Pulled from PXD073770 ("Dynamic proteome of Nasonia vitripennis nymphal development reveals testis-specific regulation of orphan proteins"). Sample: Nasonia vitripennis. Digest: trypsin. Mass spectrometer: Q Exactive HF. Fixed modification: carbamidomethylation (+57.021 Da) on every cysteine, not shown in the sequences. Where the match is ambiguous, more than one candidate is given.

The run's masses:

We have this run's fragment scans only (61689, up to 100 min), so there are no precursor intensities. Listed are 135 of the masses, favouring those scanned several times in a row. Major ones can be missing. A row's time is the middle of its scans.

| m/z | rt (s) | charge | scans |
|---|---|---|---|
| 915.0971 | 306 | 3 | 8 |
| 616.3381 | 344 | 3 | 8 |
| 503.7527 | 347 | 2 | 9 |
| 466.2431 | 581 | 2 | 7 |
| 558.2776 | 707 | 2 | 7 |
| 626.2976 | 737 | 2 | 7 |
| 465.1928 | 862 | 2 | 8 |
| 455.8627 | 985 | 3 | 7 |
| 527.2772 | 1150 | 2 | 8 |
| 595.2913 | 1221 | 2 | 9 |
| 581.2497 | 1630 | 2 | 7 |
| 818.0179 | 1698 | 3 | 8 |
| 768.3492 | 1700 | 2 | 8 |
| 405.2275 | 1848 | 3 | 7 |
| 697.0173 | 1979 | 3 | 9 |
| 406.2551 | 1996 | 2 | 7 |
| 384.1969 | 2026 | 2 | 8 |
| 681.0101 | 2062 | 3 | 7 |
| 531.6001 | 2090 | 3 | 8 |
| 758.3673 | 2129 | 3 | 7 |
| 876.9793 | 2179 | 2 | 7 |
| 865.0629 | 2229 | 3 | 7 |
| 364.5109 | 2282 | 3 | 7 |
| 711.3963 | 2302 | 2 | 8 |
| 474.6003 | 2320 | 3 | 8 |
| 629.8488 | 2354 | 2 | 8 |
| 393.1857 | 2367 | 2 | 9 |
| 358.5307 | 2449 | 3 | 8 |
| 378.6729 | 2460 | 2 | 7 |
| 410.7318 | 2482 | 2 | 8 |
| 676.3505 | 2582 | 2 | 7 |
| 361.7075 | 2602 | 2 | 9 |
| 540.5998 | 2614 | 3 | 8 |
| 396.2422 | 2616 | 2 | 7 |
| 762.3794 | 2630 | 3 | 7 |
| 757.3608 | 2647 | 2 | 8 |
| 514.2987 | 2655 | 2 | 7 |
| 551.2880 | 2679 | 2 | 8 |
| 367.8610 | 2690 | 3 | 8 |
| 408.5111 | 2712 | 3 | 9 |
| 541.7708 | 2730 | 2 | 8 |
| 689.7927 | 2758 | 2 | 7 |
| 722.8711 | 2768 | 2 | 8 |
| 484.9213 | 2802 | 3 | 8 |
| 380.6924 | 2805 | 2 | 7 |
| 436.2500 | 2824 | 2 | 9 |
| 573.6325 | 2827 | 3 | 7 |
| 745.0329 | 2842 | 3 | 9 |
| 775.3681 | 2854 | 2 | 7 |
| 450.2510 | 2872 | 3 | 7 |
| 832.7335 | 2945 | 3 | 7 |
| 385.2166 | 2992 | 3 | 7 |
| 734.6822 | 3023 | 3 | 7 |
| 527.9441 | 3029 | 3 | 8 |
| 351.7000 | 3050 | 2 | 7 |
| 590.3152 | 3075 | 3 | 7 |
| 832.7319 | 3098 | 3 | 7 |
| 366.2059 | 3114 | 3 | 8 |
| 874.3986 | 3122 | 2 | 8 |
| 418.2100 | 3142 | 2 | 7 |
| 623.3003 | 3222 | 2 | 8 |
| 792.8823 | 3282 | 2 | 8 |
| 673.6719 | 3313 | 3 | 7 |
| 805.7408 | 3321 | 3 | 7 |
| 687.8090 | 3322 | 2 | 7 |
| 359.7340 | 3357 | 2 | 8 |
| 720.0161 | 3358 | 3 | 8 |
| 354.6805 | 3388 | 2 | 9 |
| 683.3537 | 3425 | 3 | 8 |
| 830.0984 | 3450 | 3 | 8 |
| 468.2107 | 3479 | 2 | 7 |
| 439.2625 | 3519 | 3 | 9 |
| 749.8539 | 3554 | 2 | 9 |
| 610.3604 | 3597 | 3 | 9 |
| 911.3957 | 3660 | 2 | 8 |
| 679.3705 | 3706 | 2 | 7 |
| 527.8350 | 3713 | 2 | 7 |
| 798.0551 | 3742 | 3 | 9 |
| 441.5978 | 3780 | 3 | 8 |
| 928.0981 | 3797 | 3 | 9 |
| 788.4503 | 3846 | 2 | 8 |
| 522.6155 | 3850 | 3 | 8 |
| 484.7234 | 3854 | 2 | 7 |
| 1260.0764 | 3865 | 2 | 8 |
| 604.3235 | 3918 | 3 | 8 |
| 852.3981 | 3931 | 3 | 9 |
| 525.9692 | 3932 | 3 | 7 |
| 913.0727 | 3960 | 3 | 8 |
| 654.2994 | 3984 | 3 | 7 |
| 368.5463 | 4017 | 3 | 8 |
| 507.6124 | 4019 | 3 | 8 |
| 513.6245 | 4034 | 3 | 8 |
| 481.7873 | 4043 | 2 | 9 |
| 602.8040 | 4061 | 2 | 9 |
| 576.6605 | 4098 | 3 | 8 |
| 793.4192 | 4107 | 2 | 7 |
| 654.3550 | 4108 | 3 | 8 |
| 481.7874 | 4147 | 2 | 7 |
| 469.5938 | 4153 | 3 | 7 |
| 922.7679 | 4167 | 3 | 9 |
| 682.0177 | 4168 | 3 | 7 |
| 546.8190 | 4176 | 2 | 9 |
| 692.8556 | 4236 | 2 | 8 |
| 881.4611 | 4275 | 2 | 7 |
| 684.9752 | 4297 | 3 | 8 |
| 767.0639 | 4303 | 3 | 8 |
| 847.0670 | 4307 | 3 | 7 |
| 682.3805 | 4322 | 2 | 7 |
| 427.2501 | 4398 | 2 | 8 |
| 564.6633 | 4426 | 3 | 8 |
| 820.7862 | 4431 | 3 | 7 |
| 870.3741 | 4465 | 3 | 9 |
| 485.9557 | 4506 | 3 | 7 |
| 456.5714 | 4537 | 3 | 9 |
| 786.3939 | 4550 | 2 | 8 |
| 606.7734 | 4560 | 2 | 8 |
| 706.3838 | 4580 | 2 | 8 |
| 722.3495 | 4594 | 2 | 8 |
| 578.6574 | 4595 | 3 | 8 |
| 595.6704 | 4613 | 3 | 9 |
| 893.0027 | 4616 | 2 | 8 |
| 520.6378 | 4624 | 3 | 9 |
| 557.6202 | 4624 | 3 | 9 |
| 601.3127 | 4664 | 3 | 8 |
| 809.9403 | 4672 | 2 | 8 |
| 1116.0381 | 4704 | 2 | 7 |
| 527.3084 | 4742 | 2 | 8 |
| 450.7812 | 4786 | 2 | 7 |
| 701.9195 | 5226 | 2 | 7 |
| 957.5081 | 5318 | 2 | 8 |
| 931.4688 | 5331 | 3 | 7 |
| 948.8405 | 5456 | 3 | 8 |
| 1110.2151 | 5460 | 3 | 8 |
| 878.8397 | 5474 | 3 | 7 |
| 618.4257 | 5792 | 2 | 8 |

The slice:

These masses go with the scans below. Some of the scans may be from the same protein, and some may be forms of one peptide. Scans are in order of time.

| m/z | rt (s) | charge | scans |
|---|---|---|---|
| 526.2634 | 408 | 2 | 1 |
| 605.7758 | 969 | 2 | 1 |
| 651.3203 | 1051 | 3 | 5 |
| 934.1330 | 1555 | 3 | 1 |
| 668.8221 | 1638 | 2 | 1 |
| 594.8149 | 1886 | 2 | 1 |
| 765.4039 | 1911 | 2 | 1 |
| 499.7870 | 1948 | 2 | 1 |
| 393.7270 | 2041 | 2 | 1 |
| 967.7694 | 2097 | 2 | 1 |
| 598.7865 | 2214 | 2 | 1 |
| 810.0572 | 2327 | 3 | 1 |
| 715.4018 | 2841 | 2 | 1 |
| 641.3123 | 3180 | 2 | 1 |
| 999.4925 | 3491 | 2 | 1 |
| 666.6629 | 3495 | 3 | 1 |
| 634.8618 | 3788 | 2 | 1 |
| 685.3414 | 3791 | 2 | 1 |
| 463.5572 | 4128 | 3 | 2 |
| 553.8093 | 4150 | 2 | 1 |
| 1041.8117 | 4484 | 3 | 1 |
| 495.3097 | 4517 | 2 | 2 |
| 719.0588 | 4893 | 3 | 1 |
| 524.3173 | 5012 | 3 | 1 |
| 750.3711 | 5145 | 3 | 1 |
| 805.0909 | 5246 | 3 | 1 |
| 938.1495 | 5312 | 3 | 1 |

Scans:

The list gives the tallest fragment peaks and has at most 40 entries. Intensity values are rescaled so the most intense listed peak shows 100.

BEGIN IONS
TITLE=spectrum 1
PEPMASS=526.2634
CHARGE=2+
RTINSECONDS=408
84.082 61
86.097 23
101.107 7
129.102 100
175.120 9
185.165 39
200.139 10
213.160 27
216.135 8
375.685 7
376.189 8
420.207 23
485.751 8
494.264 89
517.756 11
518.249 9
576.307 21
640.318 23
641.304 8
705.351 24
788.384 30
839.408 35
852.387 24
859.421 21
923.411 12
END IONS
Match: KAM(+15.99)ESINSR [99%]
Source protein: Large ribosomal subunit protein eL30 (100119002, A0A7M7G547)
Fragment annotation: 175.120 y1 +R, 376.189 y3 +NS, 576.307 y5 +SI, 705.351 y6 +E, 852.387 y7 +M(+15.99), 923.411 y8 +A, 200.139 b2 +KA, 788.384 y7-CH4SO, 859.421 y8-CH4SO, 101.107 a1, 494.264 prec-CH4SO++, 517.756 prec-NH3++, 84.082 imm. K-NH3, 86.097 imm. L/I

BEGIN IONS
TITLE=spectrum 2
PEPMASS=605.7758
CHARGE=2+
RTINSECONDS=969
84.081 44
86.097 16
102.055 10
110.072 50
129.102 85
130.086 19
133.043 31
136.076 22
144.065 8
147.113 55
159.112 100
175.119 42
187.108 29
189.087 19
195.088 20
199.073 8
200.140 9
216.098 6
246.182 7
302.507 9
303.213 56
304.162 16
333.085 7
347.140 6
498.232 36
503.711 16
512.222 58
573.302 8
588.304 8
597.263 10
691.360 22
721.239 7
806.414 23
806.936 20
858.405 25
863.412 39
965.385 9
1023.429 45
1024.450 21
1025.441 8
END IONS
Match: TNHDNYGYVK [65%]; else SVCGDCLDKR with an M+1 precursor [10%]
The fragments do not clearly separate these candidates.
Source protein: Cyclic GMP-AMP synthase (100114275, A0A7M7G0W7), if the peptide is right
Fragment annotation, assuming the first: 147.113 y1 +K, 246.182 y2 +V, 858.405 y7, 498.232 y8++ +H, 216.098 b2 +TN, 965.385 b8, 129.102 y1-H2O, 130.086 y1-NH3, 199.073 b2-NH3, 597.263 prec-NH3++, 84.081 imm. K-NH3, 110.072 imm. H, 136.076 imm. Y

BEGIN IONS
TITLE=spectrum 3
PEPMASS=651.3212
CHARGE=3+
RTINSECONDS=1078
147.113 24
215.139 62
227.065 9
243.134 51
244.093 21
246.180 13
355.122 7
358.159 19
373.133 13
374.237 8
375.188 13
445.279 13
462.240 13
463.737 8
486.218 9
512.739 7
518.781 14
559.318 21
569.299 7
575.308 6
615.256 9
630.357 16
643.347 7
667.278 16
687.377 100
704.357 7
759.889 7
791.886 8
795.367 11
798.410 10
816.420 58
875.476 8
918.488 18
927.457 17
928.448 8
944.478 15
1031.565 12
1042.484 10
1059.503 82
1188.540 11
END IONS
Match: no reliable match
Some peaks fit a peptide that may have been co-isolated: LEDQEGANAQVK, charge 2, m/z 651.32; its peaks: 147.113 y1, 243.134 b2, 246.180 y2, 358.159 b3, 374.237 y3, 445.279 y4, 486.218 b4, 559.318 y5, 630.357 y6, 687.377 y7, 816.420 y8, 944.478 y9, 1059.503 y10

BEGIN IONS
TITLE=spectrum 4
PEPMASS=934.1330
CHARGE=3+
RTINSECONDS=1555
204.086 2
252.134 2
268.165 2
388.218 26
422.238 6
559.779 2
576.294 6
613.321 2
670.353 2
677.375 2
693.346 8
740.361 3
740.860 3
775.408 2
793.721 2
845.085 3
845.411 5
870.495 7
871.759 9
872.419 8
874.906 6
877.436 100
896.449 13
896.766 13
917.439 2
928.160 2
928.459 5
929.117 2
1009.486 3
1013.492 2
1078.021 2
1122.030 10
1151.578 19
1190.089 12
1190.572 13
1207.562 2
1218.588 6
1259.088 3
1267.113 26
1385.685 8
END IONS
Match: LGPPGPQQQQQQQPHPQQQGPQPGSK [90%]
Source protein: Brahma (A0A7M7H7W3)
Fragment annotation: 388.218 y4, 670.353 y7 +GPQ, 1151.578 y11, 576.294 y11++, 1385.685 y13 +PH, 693.346 y13++, 1013.492 y18++, 1218.588 y22++, 1267.113 y23++ +P, 268.165 b3 +LGP, 422.238 b5 +PG, 775.408 b8 +PQQ, 928.459 prec-NH3+++, 252.134 internal GPP

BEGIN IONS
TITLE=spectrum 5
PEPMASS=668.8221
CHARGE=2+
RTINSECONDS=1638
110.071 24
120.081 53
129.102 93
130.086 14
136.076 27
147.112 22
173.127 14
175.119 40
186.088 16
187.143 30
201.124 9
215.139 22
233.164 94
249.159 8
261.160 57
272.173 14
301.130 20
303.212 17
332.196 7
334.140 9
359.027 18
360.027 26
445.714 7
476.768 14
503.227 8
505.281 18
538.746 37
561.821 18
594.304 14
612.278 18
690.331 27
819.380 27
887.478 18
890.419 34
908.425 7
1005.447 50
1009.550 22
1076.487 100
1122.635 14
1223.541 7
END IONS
Match: LFADAEEEEKR [99%]
Source protein: Vesicle-fusing ATPase (A0A7M7QVM7)
Fragment annotation: 175.119 y1 +R, 303.212 y2 +K, 819.380 y6, 890.419 y7 +A, 445.714 y7++, 1005.447 y8 +D, 503.227 y8++, 1076.487 y9 +A, 538.746 y9++, 1223.541 y10 +F, 612.278 y10++, 261.160 b2 +LF, 332.196 b3 +A, 233.164 a2, 334.140 internal FAD, 120.081 imm. F

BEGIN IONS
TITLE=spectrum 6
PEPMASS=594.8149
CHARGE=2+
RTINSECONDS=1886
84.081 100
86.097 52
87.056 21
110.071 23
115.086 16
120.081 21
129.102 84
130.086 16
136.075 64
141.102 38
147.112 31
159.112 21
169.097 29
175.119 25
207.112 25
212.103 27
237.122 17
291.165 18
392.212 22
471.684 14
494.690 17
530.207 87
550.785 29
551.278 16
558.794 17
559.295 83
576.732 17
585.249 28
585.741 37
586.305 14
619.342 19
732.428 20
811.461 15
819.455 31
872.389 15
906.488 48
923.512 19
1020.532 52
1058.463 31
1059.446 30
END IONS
Match: APNSSLNLTGSK [99%]
Source protein: Vesicle-fusing ATPase (A0A7M7QVM7)
Fragment annotation: 147.112 y1 +K, 291.165 y3 +GS, 392.212 y4 +T, 619.342 y6 +NL, 732.428 y7 +L, 819.455 y8 +S, 906.488 y9 +S, 1020.532 y10 +N, 559.295 y11++ +P, 169.097 b2 +AP, 129.102 y1-H2O, 130.086 y1-NH3, 550.785 y11-NH3++, 141.102 a2, 586.305 prec-NH3++, 84.081 imm. K-NH3, 86.097 imm. L/I, 87.056 imm. N

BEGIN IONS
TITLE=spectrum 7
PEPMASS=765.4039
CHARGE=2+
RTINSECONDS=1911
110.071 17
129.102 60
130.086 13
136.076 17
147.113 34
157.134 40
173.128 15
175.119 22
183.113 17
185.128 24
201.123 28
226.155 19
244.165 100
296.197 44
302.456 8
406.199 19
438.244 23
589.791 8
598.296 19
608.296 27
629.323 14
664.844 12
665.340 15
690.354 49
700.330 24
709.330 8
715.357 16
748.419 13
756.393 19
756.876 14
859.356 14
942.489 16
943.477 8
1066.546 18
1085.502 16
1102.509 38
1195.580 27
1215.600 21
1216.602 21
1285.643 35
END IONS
Match: VTILCNKFDGHPK with an M+1 precursor [99%]
Source protein: RRM domain-containing protein (A0A7M7QKT0)
Fragment annotation: 147.113 y1 +K, 244.165 y2 +P, 438.244 y4 +GH, 700.330 y6 +FD, 942.489 y8 +NK, 1102.509 y9 +C, 1215.600 y10 +L, 608.296 y10++, 664.844 y11++ +I, 715.357 y12++ +T, 201.123 b2 +VT, 1285.643 b11, 129.102 y1-H2O, 130.086 y1-NH3, 226.155 y2-H2O, 1085.502 y9-NH3, 183.113 b2-H2O, 296.197 b3-H2O, 173.128 a2, 756.393 prec-NH3++, 110.071 imm. H, 1216.602 y10 M+1

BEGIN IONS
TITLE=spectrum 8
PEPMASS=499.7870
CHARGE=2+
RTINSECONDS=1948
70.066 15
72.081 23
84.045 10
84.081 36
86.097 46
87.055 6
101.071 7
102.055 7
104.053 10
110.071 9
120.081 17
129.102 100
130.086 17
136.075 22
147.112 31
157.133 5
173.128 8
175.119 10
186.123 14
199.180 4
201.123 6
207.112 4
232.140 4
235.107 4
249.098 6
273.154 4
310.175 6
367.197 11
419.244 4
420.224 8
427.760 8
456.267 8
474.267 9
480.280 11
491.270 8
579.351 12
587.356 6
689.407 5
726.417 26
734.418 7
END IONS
Match: SGKFVLGYK [99%]
Source protein: Large ribosomal subunit protein eL30 (100119002, A0A7M7G547)
Fragment annotation: 147.112 y1 +K, 310.175 y2 +Y, 367.197 y3 +G, 480.280 y4 +L, 579.351 y5 +V, 726.417 y6 +F, 427.760 y7++ +K, 456.267 y8++ +G, 273.154 b3 +SGK, 420.224 b4 +F, 129.102 y1-H2O, 130.086 y1-NH3, 419.244 y7-NH3++, 491.270 prec-NH3++, 186.123 internal GK, 72.081 imm. V, 84.081 imm. K-NH3, 86.097 imm. L/I, 120.081 imm. F, 136.075 imm. Y

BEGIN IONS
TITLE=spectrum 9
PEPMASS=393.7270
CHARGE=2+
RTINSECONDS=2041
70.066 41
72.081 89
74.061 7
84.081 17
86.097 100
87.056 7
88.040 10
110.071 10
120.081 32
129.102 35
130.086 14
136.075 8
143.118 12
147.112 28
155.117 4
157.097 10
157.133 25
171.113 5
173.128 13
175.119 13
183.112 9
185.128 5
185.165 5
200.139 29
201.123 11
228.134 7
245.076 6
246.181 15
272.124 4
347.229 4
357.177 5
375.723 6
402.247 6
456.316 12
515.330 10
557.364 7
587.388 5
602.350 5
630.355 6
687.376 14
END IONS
Match: VGDLNLR [99%]
Source protein: Peptidase S1 domain-containing protein (A0A7M7QIA4)
Fragment annotation: 175.119 y1 +R, 402.247 y3 +NL, 515.330 y4 +L, 630.355 y5 +D, 687.376 y6 +G, 157.097 b2 +VG, 272.124 b3 +D, 129.102 a2, 200.139 internal LN-CO, 228.134 internal LN, 72.081 imm. V, 86.097 imm. L/I, 87.056 imm. N, 88.040 imm. D

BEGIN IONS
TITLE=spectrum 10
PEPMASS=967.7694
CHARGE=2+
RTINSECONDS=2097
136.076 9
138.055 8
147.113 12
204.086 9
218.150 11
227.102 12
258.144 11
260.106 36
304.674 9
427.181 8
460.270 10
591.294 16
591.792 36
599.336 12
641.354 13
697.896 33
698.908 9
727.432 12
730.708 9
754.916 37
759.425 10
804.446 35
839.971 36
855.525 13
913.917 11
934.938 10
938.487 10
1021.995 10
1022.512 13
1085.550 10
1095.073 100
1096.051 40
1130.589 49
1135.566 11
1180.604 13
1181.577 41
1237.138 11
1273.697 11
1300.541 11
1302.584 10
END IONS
Match: none found

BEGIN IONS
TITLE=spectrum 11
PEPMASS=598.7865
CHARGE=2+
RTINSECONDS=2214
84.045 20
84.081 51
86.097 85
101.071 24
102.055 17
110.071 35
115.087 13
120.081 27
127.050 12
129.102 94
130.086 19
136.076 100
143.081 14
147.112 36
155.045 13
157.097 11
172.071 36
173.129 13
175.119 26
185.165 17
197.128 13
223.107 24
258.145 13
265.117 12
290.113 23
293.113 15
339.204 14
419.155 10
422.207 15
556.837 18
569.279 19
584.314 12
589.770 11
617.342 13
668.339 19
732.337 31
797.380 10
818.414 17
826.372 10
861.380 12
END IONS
Match: SYQNSPFTPR [90%]
Source protein: RING-type domain-containing protein (100116657, A0A7M7G303)
Fragment annotation: 175.119 y1 +R, 617.342 y5, 818.414 y7 +NS, 223.107 a2, 84.045 imm. Q-NH3, 101.071 imm. Q, 120.081 imm. F, 136.076 imm. Y
Further peaks fit a co-eluting peptide: GNYEYFM(+15.99)QK, charge 2, m/z 598.26; its peaks: 147.112 y1, 172.071 b2, 422.207 y3, 569.279 y4, 732.337 y5, 861.380 y6

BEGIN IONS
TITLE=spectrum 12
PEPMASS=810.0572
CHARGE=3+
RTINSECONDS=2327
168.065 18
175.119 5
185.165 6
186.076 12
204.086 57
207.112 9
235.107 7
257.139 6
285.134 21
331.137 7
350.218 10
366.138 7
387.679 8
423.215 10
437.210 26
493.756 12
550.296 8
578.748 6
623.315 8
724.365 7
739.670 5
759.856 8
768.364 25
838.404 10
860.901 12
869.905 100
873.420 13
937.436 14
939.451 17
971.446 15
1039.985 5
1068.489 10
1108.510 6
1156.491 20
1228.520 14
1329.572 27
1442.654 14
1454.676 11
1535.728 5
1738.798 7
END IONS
Match: VLHEAEGHIITCETNTGEVYR [99%]
Source protein: Small nuclear ribonucleoprotein Sm D3 (100115467, A0A7M7LJL9)
Fragment annotation: 175.119 y1 +R, 623.315 y5, 724.365 y6 +T, 838.404 y7 +N, 939.451 y8 +T, 1068.489 y9 +E, 1228.520 y10 +C, 1329.572 y11 +T, 1442.654 y12 +I, 1039.985 y18++, 1108.510 y19++ +H, 350.218 b3 +VLH, 550.296 b5 +EA, 873.420 b8 +EGH, 437.210 b8++, 493.756 b9++ +I, 185.165 a2

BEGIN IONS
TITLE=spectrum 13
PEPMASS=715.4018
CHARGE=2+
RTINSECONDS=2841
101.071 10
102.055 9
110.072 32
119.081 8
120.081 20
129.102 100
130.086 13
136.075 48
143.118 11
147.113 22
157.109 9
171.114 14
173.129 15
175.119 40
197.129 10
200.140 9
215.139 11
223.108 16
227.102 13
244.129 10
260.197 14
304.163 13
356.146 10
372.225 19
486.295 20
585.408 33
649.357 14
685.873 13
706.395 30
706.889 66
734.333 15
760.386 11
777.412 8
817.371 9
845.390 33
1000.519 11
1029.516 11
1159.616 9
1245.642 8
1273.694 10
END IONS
Match: RPAQYNDIALLR [90%]
Source protein: Peptidase S1 domain-containing protein (A0A7M7QIA4)
Fragment annotation: 175.119 y1 +R, 585.408 y5, 1273.694 y11, 845.390 b7, 1029.516 b9 +IA, 157.109 y1-H2O, 1159.616 y10-NH3, 706.395 prec-H2O++, 706.889 prec-NH3++, 101.071 imm. Q, 136.075 imm. Y

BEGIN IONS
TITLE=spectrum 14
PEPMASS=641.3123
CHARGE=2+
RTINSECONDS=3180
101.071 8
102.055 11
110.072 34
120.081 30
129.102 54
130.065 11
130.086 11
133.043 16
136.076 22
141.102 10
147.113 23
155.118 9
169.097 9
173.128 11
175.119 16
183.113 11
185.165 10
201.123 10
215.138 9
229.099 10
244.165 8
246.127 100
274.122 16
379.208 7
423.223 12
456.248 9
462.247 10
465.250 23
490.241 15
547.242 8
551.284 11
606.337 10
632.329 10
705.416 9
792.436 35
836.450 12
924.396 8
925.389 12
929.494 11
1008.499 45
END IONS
Match: CLGDTAIQFEK [99%]
Source protein: Vesicle-fusing ATPase (A0A7M7QVM7)
Fragment annotation: 147.113 y1 +K, 423.223 y3 +FE, 551.284 y4 +Q, 836.450 y7 +TAI, 1008.499 y9 +GD, 274.122 b2 +CL, 129.102 y1-H2O, 130.086 y1-NH3, 133.043 a1, 246.127 a2, 101.071 imm. Q, 102.055 imm. E, 120.081 imm. F

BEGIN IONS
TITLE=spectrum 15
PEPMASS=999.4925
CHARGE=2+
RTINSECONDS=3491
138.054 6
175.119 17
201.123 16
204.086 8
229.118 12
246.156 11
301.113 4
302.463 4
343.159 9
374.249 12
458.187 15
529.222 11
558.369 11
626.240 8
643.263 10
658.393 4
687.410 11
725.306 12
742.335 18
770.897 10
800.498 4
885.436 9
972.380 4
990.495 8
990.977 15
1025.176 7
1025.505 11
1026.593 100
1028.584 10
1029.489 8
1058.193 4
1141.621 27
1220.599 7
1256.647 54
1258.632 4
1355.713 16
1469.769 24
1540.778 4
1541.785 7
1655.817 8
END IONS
Match: DLNDANVDDPELEAIKAR [99%]
Source protein: RRM domain-containing protein (A0A7M7QKT0)
Fragment annotation: 175.119 y1 +R, 246.156 y2 +A, 374.249 y3 +K, 558.369 y5 +AI, 687.410 y6 +E, 800.498 y7 +L, 1026.593 y9 +PE, 1141.621 y10 +D, 1256.647 y11 +D, 1355.713 y12 +V, 1469.769 y13 +N, 1540.778 y14 +A, 770.897 y14++, 1655.817 y15 +D, 885.436 y16++ +N, 229.118 b2 +DL, 343.159 b3 +N, 458.187 b4 +D, 529.222 b5 +A, 643.263 b6 +N, 742.335 b7 +V, 972.380 b9 +DD, 626.240 b6-NH3, 725.306 b7-NH3, 201.123 a2, 990.495 prec-H2O++, 990.977 prec-NH3++, 301.113 internal NDA, 1541.785 y14 M+1

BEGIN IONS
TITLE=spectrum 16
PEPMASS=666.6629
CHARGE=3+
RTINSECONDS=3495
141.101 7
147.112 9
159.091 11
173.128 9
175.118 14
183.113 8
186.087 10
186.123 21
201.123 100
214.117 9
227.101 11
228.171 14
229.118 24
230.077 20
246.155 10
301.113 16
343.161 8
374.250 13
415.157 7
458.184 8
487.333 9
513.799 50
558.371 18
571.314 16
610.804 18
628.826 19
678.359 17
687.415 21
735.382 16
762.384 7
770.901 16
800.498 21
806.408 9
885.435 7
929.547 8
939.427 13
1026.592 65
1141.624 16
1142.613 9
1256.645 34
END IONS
The same neutral mass as scan 15, in a different charge state and at about the same time. Shared peaks include scan 15's y5, y6, y7, y9, y10, y11, y14++ and y16++.
Match: DLNDANVDDPELEAIKAR [99%]
Source protein: RRM domain-containing protein (A0A7M7QKT0)
Fragment annotation: 175.118 y1 +R, 246.155 y2 +A, 374.250 y3 +K, 487.333 y4 +I, 558.371 y5 +A, 687.415 y6 +E, 800.498 y7 +L, 929.547 y8 +E, 1026.592 y9 +P, 513.799 y9++, 1141.624 y10 +D, 571.314 y10++, 1256.645 y11 +D, 628.826 y11++, 678.359 y12++ +V, 735.382 y13++ +N, 770.901 y14++ +A, 885.435 y16++ +ND, 229.118 b2 +DL, 343.161 b3 +N, 458.184 b4 +D, 762.384 y14-NH3++, 201.123 a2, 186.087 internal AN, 186.123 internal NV-CO, 214.117 internal NV, 227.101 internal PE, 230.077 internal ND, 301.113 internal NDA, 415.157 internal NDAN

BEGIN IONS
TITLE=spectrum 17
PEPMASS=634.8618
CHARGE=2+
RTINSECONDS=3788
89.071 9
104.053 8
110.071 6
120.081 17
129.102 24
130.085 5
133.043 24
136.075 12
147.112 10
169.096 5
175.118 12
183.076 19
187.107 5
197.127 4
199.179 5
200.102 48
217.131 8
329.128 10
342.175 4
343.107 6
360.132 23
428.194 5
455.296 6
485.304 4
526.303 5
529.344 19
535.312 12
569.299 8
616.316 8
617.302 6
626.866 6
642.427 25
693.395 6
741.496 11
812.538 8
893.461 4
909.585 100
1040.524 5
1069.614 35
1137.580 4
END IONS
Match: AQCPAVIGLAIR [99%]
Source protein: Elongin-B (A0A7M7G4Q0)
Fragment annotation: 175.118 y1 +R, 529.344 y5, 642.427 y6 +I, 741.496 y7 +V, 812.538 y8 +A, 909.585 y9 +P, 455.296 y9++, 1069.614 y10 +C, 535.312 y10++, 200.102 b2 +AQ, 360.132 b3 +C, 183.076 b2-NH3, 343.107 b3-NH3, 169.096 internal PA, 329.128 internal CPA, 428.194 internal CPAV, 133.043 imm. C(cam)

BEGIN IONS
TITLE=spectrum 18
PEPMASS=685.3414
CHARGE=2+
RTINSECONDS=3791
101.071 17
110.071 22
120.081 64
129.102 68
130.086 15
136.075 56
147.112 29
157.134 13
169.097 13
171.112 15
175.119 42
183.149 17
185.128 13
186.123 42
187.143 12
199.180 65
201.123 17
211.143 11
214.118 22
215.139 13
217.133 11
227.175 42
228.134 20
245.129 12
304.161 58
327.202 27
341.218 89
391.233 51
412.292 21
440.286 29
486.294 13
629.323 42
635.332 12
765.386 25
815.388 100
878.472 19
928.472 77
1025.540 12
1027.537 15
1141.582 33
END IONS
Match: no reliable match

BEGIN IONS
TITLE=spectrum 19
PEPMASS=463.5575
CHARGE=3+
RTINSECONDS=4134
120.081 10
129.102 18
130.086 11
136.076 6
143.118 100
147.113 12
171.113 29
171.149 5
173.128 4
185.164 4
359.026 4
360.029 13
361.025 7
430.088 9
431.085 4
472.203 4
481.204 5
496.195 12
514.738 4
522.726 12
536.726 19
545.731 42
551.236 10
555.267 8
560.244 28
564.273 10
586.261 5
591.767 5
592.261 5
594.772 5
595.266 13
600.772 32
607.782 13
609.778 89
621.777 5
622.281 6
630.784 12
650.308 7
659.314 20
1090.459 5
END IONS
Match: no peptide assigned

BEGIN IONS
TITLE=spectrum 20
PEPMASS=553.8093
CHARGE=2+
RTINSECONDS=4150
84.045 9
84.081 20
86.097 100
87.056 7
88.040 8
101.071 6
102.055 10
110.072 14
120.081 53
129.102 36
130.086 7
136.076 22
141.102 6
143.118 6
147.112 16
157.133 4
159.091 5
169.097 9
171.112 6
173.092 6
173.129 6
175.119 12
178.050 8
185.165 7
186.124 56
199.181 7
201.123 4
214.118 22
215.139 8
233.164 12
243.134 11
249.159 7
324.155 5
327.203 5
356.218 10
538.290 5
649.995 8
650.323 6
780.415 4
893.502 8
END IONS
Match: unidentified

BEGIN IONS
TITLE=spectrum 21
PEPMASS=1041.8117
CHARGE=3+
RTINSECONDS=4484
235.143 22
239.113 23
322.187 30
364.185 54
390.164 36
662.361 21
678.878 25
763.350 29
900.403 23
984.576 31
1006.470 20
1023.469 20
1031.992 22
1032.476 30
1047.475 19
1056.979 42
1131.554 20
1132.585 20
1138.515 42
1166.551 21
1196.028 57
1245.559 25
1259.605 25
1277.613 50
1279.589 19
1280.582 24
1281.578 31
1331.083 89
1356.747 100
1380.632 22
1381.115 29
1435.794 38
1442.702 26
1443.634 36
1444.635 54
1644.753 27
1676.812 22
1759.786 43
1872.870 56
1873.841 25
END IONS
Match: SIYVGNVDYGATAEELEQHFHGCGSINR [90%]
Source protein: RRM domain-containing protein (A0A7M7QKT0)
Fragment annotation: 763.350 y7, 900.403 y8 +H, 1047.475 y9 +F, 1056.979 y19++, 1138.515 y20++ +Y, 1196.028 y21++ +D, 1245.559 y22++ +V, 1331.083 y24++ +GN, 1380.632 y25++ +V, 364.185 b3 +SIY, 1166.551 y10-H2O, 1280.582 b23-H2O++

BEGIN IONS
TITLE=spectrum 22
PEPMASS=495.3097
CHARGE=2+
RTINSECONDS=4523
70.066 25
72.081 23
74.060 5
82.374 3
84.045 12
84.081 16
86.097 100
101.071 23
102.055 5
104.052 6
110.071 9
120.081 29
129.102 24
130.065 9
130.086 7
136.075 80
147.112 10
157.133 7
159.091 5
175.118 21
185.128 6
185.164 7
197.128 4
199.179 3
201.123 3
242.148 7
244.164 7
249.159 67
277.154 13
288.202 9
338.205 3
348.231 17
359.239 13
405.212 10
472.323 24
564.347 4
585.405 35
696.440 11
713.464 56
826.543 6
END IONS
Match: YLQLLALR [99%]
Source protein: Brahma (A0A7M7H7W3)
Fragment annotation: 175.118 y1 +R, 288.202 y2 +L, 359.239 y3 +A, 472.323 y4 +L, 585.405 y5 +L, 713.464 y6 +Q, 826.543 y7 +L, 277.154 b2 +YL, 405.212 b3 +Q, 696.440 y6-NH3, 249.159 a2, 157.133 internal LA-CO, 185.128 internal LA, 242.148 internal LQ, 84.045 imm. Q-NH3, 86.097 imm. L/I, 101.071 imm. Q, 136.075 imm. Y

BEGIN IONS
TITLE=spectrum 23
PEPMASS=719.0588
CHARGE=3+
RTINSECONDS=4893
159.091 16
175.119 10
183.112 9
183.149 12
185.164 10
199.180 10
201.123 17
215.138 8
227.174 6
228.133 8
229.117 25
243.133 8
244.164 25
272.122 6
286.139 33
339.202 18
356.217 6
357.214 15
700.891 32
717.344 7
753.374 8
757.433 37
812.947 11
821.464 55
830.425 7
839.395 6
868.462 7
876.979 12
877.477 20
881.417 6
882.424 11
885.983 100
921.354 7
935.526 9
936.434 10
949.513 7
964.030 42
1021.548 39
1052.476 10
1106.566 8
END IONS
Match: IDGVEQLNNILVIGMTNRR [90%]
Source protein: Vesicle-fusing ATPase (A0A7M7QVM7)
Fragment annotation: 175.119 y1 +R, 700.891 y12++, 757.433 y13++ +L, 821.464 y14++ +Q, 885.983 y15++ +E, 935.526 y16++ +V, 964.030 y17++ +G, 1021.548 y18++ +D, 229.117 b2 +ID, 286.139 b3 +G, 717.344 y6-NH3, 830.425 y7-NH3, 812.947 y14-NH3++, 876.979 y15-H2O++, 877.477 y15-NH3++, 201.123 a2, 199.180 internal IL-CO, 227.174 internal IL, 228.133 internal LN, 272.122 internal DGV

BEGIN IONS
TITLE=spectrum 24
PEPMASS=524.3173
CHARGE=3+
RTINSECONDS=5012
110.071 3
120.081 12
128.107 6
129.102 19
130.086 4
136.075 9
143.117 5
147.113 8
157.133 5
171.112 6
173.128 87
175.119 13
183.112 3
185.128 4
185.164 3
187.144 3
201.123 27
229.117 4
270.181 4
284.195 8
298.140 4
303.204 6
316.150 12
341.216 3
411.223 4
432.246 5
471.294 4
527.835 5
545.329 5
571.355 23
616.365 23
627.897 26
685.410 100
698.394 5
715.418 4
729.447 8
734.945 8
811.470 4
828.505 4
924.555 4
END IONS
Match: TVDISILLAEAIRR with an M+1 precursor [99%]
Source protein: Ribose-phosphate pyrophosphokinase N-terminal domain-containing protein (100124160, A0A7M7M2T9)
Fragment annotation: 175.119 y1 +R, 715.418 y6, 828.505 y7 +L, 471.294 y8++ +L, 527.835 y9++ +I, 571.355 y10++ +S, 627.897 y11++ +I, 685.410 y12++ +D, 734.945 y13++ +V, 201.123 b2 +TV, 316.150 b3 +D, 698.394 y6-NH3, 811.470 y7-NH3, 924.555 y8-NH3, 183.112 b2-H2O, 298.140 b3-H2O, 411.223 b4-H2O, 173.128 a2, 157.133 internal LA-CO, 185.128 internal LA, 229.117 internal DI

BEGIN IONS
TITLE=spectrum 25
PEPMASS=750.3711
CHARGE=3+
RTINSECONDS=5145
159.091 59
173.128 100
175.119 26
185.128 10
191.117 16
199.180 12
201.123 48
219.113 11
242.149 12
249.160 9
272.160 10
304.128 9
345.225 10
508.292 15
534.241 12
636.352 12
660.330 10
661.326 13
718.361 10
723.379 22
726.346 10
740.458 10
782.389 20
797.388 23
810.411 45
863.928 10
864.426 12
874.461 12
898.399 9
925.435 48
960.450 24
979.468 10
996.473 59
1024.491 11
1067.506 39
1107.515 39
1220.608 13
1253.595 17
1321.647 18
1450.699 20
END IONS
Match: SIASYYIETIFYHELENR with an M+1 precursor [99%]
Source protein: Cyclic GMP-AMP synthase (100114275, A0A7M7G0W7)
Fragment annotation: 175.119 y1 +R, 660.330 y5, 797.388 y6 +H, 960.450 y7 +Y, 1107.515 y8 +F, 1220.608 y9 +I, 1321.647 y10 +T, 661.326 y10++, 1450.699 y11 +E, 782.389 y12++ +I, 863.928 y13++ +Y, 1024.491 y16++ +ASY, 201.123 b2 +SI, 272.160 b3 +A, 173.128 a2, 185.128 internal IA, 864.426 y13++ M+1

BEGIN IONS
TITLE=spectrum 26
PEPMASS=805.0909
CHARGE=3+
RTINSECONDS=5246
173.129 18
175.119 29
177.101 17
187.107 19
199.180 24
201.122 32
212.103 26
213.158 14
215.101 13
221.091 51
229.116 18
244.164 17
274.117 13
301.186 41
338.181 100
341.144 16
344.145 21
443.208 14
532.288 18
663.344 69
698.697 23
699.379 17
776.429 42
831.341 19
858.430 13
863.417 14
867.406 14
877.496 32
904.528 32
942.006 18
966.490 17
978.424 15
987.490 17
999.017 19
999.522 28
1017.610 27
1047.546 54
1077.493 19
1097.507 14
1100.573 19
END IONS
Match: YGVPNEFDLDFVLKLPIDYR [90%]
Source protein: Cyclic GMP-AMP synthase (100114275, A0A7M7G0W7)
Fragment annotation: 175.119 y1 +R, 338.181 y2 +Y, 663.344 y5 +PID, 776.429 y6 +L, 904.528 y7 +K, 1017.610 y8 +L, 877.496 y14++, 942.006 y15++ +E, 999.017 y16++ +N, 1047.546 y17++ +P, 698.697 y17+++, 221.091 b2 +YG, 201.122 internal DL-CO, 212.103 internal PN, 213.158 internal VL, 229.116 internal DL, 341.144 internal PNE, 344.145 internal DLD, 999.522 y16++ M+1

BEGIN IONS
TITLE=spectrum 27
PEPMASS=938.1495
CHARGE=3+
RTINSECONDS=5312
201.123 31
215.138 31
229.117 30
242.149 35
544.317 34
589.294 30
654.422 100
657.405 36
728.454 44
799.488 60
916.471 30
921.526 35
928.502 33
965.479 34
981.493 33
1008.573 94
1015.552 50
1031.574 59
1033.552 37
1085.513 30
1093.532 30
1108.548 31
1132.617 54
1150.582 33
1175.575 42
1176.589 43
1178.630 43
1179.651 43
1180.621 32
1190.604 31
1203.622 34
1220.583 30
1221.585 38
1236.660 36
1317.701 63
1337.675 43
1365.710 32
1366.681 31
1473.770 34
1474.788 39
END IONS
Match: not identified

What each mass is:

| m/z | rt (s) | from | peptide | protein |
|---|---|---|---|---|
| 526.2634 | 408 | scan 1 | KAM(+15.99)ESINSR | Large ribosomal subunit protein eL30 (A0A7M7G547) |
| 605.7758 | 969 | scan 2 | TNHDNYGYVK (uncertain) | Cyclic GMP-AMP synthase (A0A7M7G0W7), if the peptide is right |
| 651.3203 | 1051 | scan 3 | unlabelled | - |
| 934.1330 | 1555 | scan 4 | LGPPGPQQQQQQQPHPQQQGPQPGSK | Brahma (A0A7M7H7W3) |
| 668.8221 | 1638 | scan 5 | LFADAEEEEKR | Vesicle-fusing ATPase (A0A7M7QVM7) |
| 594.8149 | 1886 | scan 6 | APNSSLNLTGSK | Vesicle-fusing ATPase (A0A7M7QVM7) |
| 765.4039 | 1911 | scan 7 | VTILCNKFDGHPK with an M+1 precursor | RRM domain-containing protein (A0A7M7QKT0) |
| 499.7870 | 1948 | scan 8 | SGKFVLGYK | Large ribosomal subunit protein eL30 (A0A7M7G547) |
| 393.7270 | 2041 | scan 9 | VGDLNLR | Peptidase S1 domain-containing protein (A0A7M7QIA4) |
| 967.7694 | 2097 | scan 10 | unlabelled | - |
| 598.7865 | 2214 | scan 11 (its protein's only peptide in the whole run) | SYQNSPFTPR | RING-type domain-containing protein (A0A7M7G303) (rests on one peptide) |
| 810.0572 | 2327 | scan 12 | VLHEAEGHIITCETNTGEVYR | Small nuclear ribonucleoprotein Sm D3 (A0A7M7LJL9) |
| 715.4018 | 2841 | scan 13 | RPAQYNDIALLR | Peptidase S1 domain-containing protein (A0A7M7QIA4) |
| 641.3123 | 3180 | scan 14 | CLGDTAIQFEK | Vesicle-fusing ATPase (A0A7M7QVM7) |
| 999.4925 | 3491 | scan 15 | DLNDANVDDPELEAIKAR | RRM domain-containing protein (A0A7M7QKT0) |
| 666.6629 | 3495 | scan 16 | DLNDANVDDPELEAIKAR | RRM domain-containing protein (A0A7M7QKT0) |
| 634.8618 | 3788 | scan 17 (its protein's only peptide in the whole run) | AQCPAVIGLAIR | Elongin-B (A0A7M7G4Q0) (rests on one peptide) |
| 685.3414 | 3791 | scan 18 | unlabelled | - |
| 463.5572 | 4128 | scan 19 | unlabelled | - |
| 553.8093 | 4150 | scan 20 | unlabelled | - |
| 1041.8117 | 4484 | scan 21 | SIYVGNVDYGATAEELEQHFHGCGSINR | RRM domain-containing protein (A0A7M7QKT0) |
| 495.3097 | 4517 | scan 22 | YLQLLALR | Brahma (A0A7M7H7W3) |
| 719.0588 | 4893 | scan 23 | IDGVEQLNNILVIGMTNRR | Vesicle-fusing ATPase (A0A7M7QVM7) |
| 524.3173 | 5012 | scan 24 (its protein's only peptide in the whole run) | TVDISILLAEAIRR with an M+1 precursor | Ribose-phosphate pyrophosphokinase N-terminal domain-containing protein (A0A7M7M2T9) (rests on one peptide) |
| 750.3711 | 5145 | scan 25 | SIASYYIETIFYHELENR with an M+1 precursor | Cyclic GMP-AMP synthase (A0A7M7G0W7) |
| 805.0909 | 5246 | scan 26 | YGVPNEFDLDFVLKLPIDYR | Cyclic GMP-AMP synthase (A0A7M7G0W7) |
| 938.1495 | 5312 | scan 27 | unlabelled | - |

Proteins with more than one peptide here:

- Scans 1 and 8: 2 peptides of Large ribosomal subunit protein eL30 (100119002, A0A7M7G547). These scans cover residues 9-17 and 24-32 of its 114 residues.
- Scans 4 and 22: 2 peptides of Brahma (A0A7M7H7W3). These scans cover residues 998-1005 and 1089-1114 of its 2308 residues.
- Scans 5, 6, 14 and 23: 4 peptides of Vesicle-fusing ATPase (A0A7M7QVM7). These scans cover residues 181-203, 309-319 and 362-380 of its 744 residues.
- Scans 7, 15, 16 and 21: 3 peptides of RRM domain-containing protein (A0A7M7QKT0). These scans cover residues 36-53 and 101-141 of its 229 residues.
- Scans 9 and 13: 2 peptides of Peptidase S1 domain-containing protein (A0A7M7QIA4). These scans cover residues 227-233 and 257-268 of its 417 residues.
- Scans 25 and 26: 2 peptides of Cyclic GMP-AMP synthase (100114275, A0A7M7G0W7). These scans cover residues 80-99 and 286-303 of its 418 residues. Scan 2 may belong here too.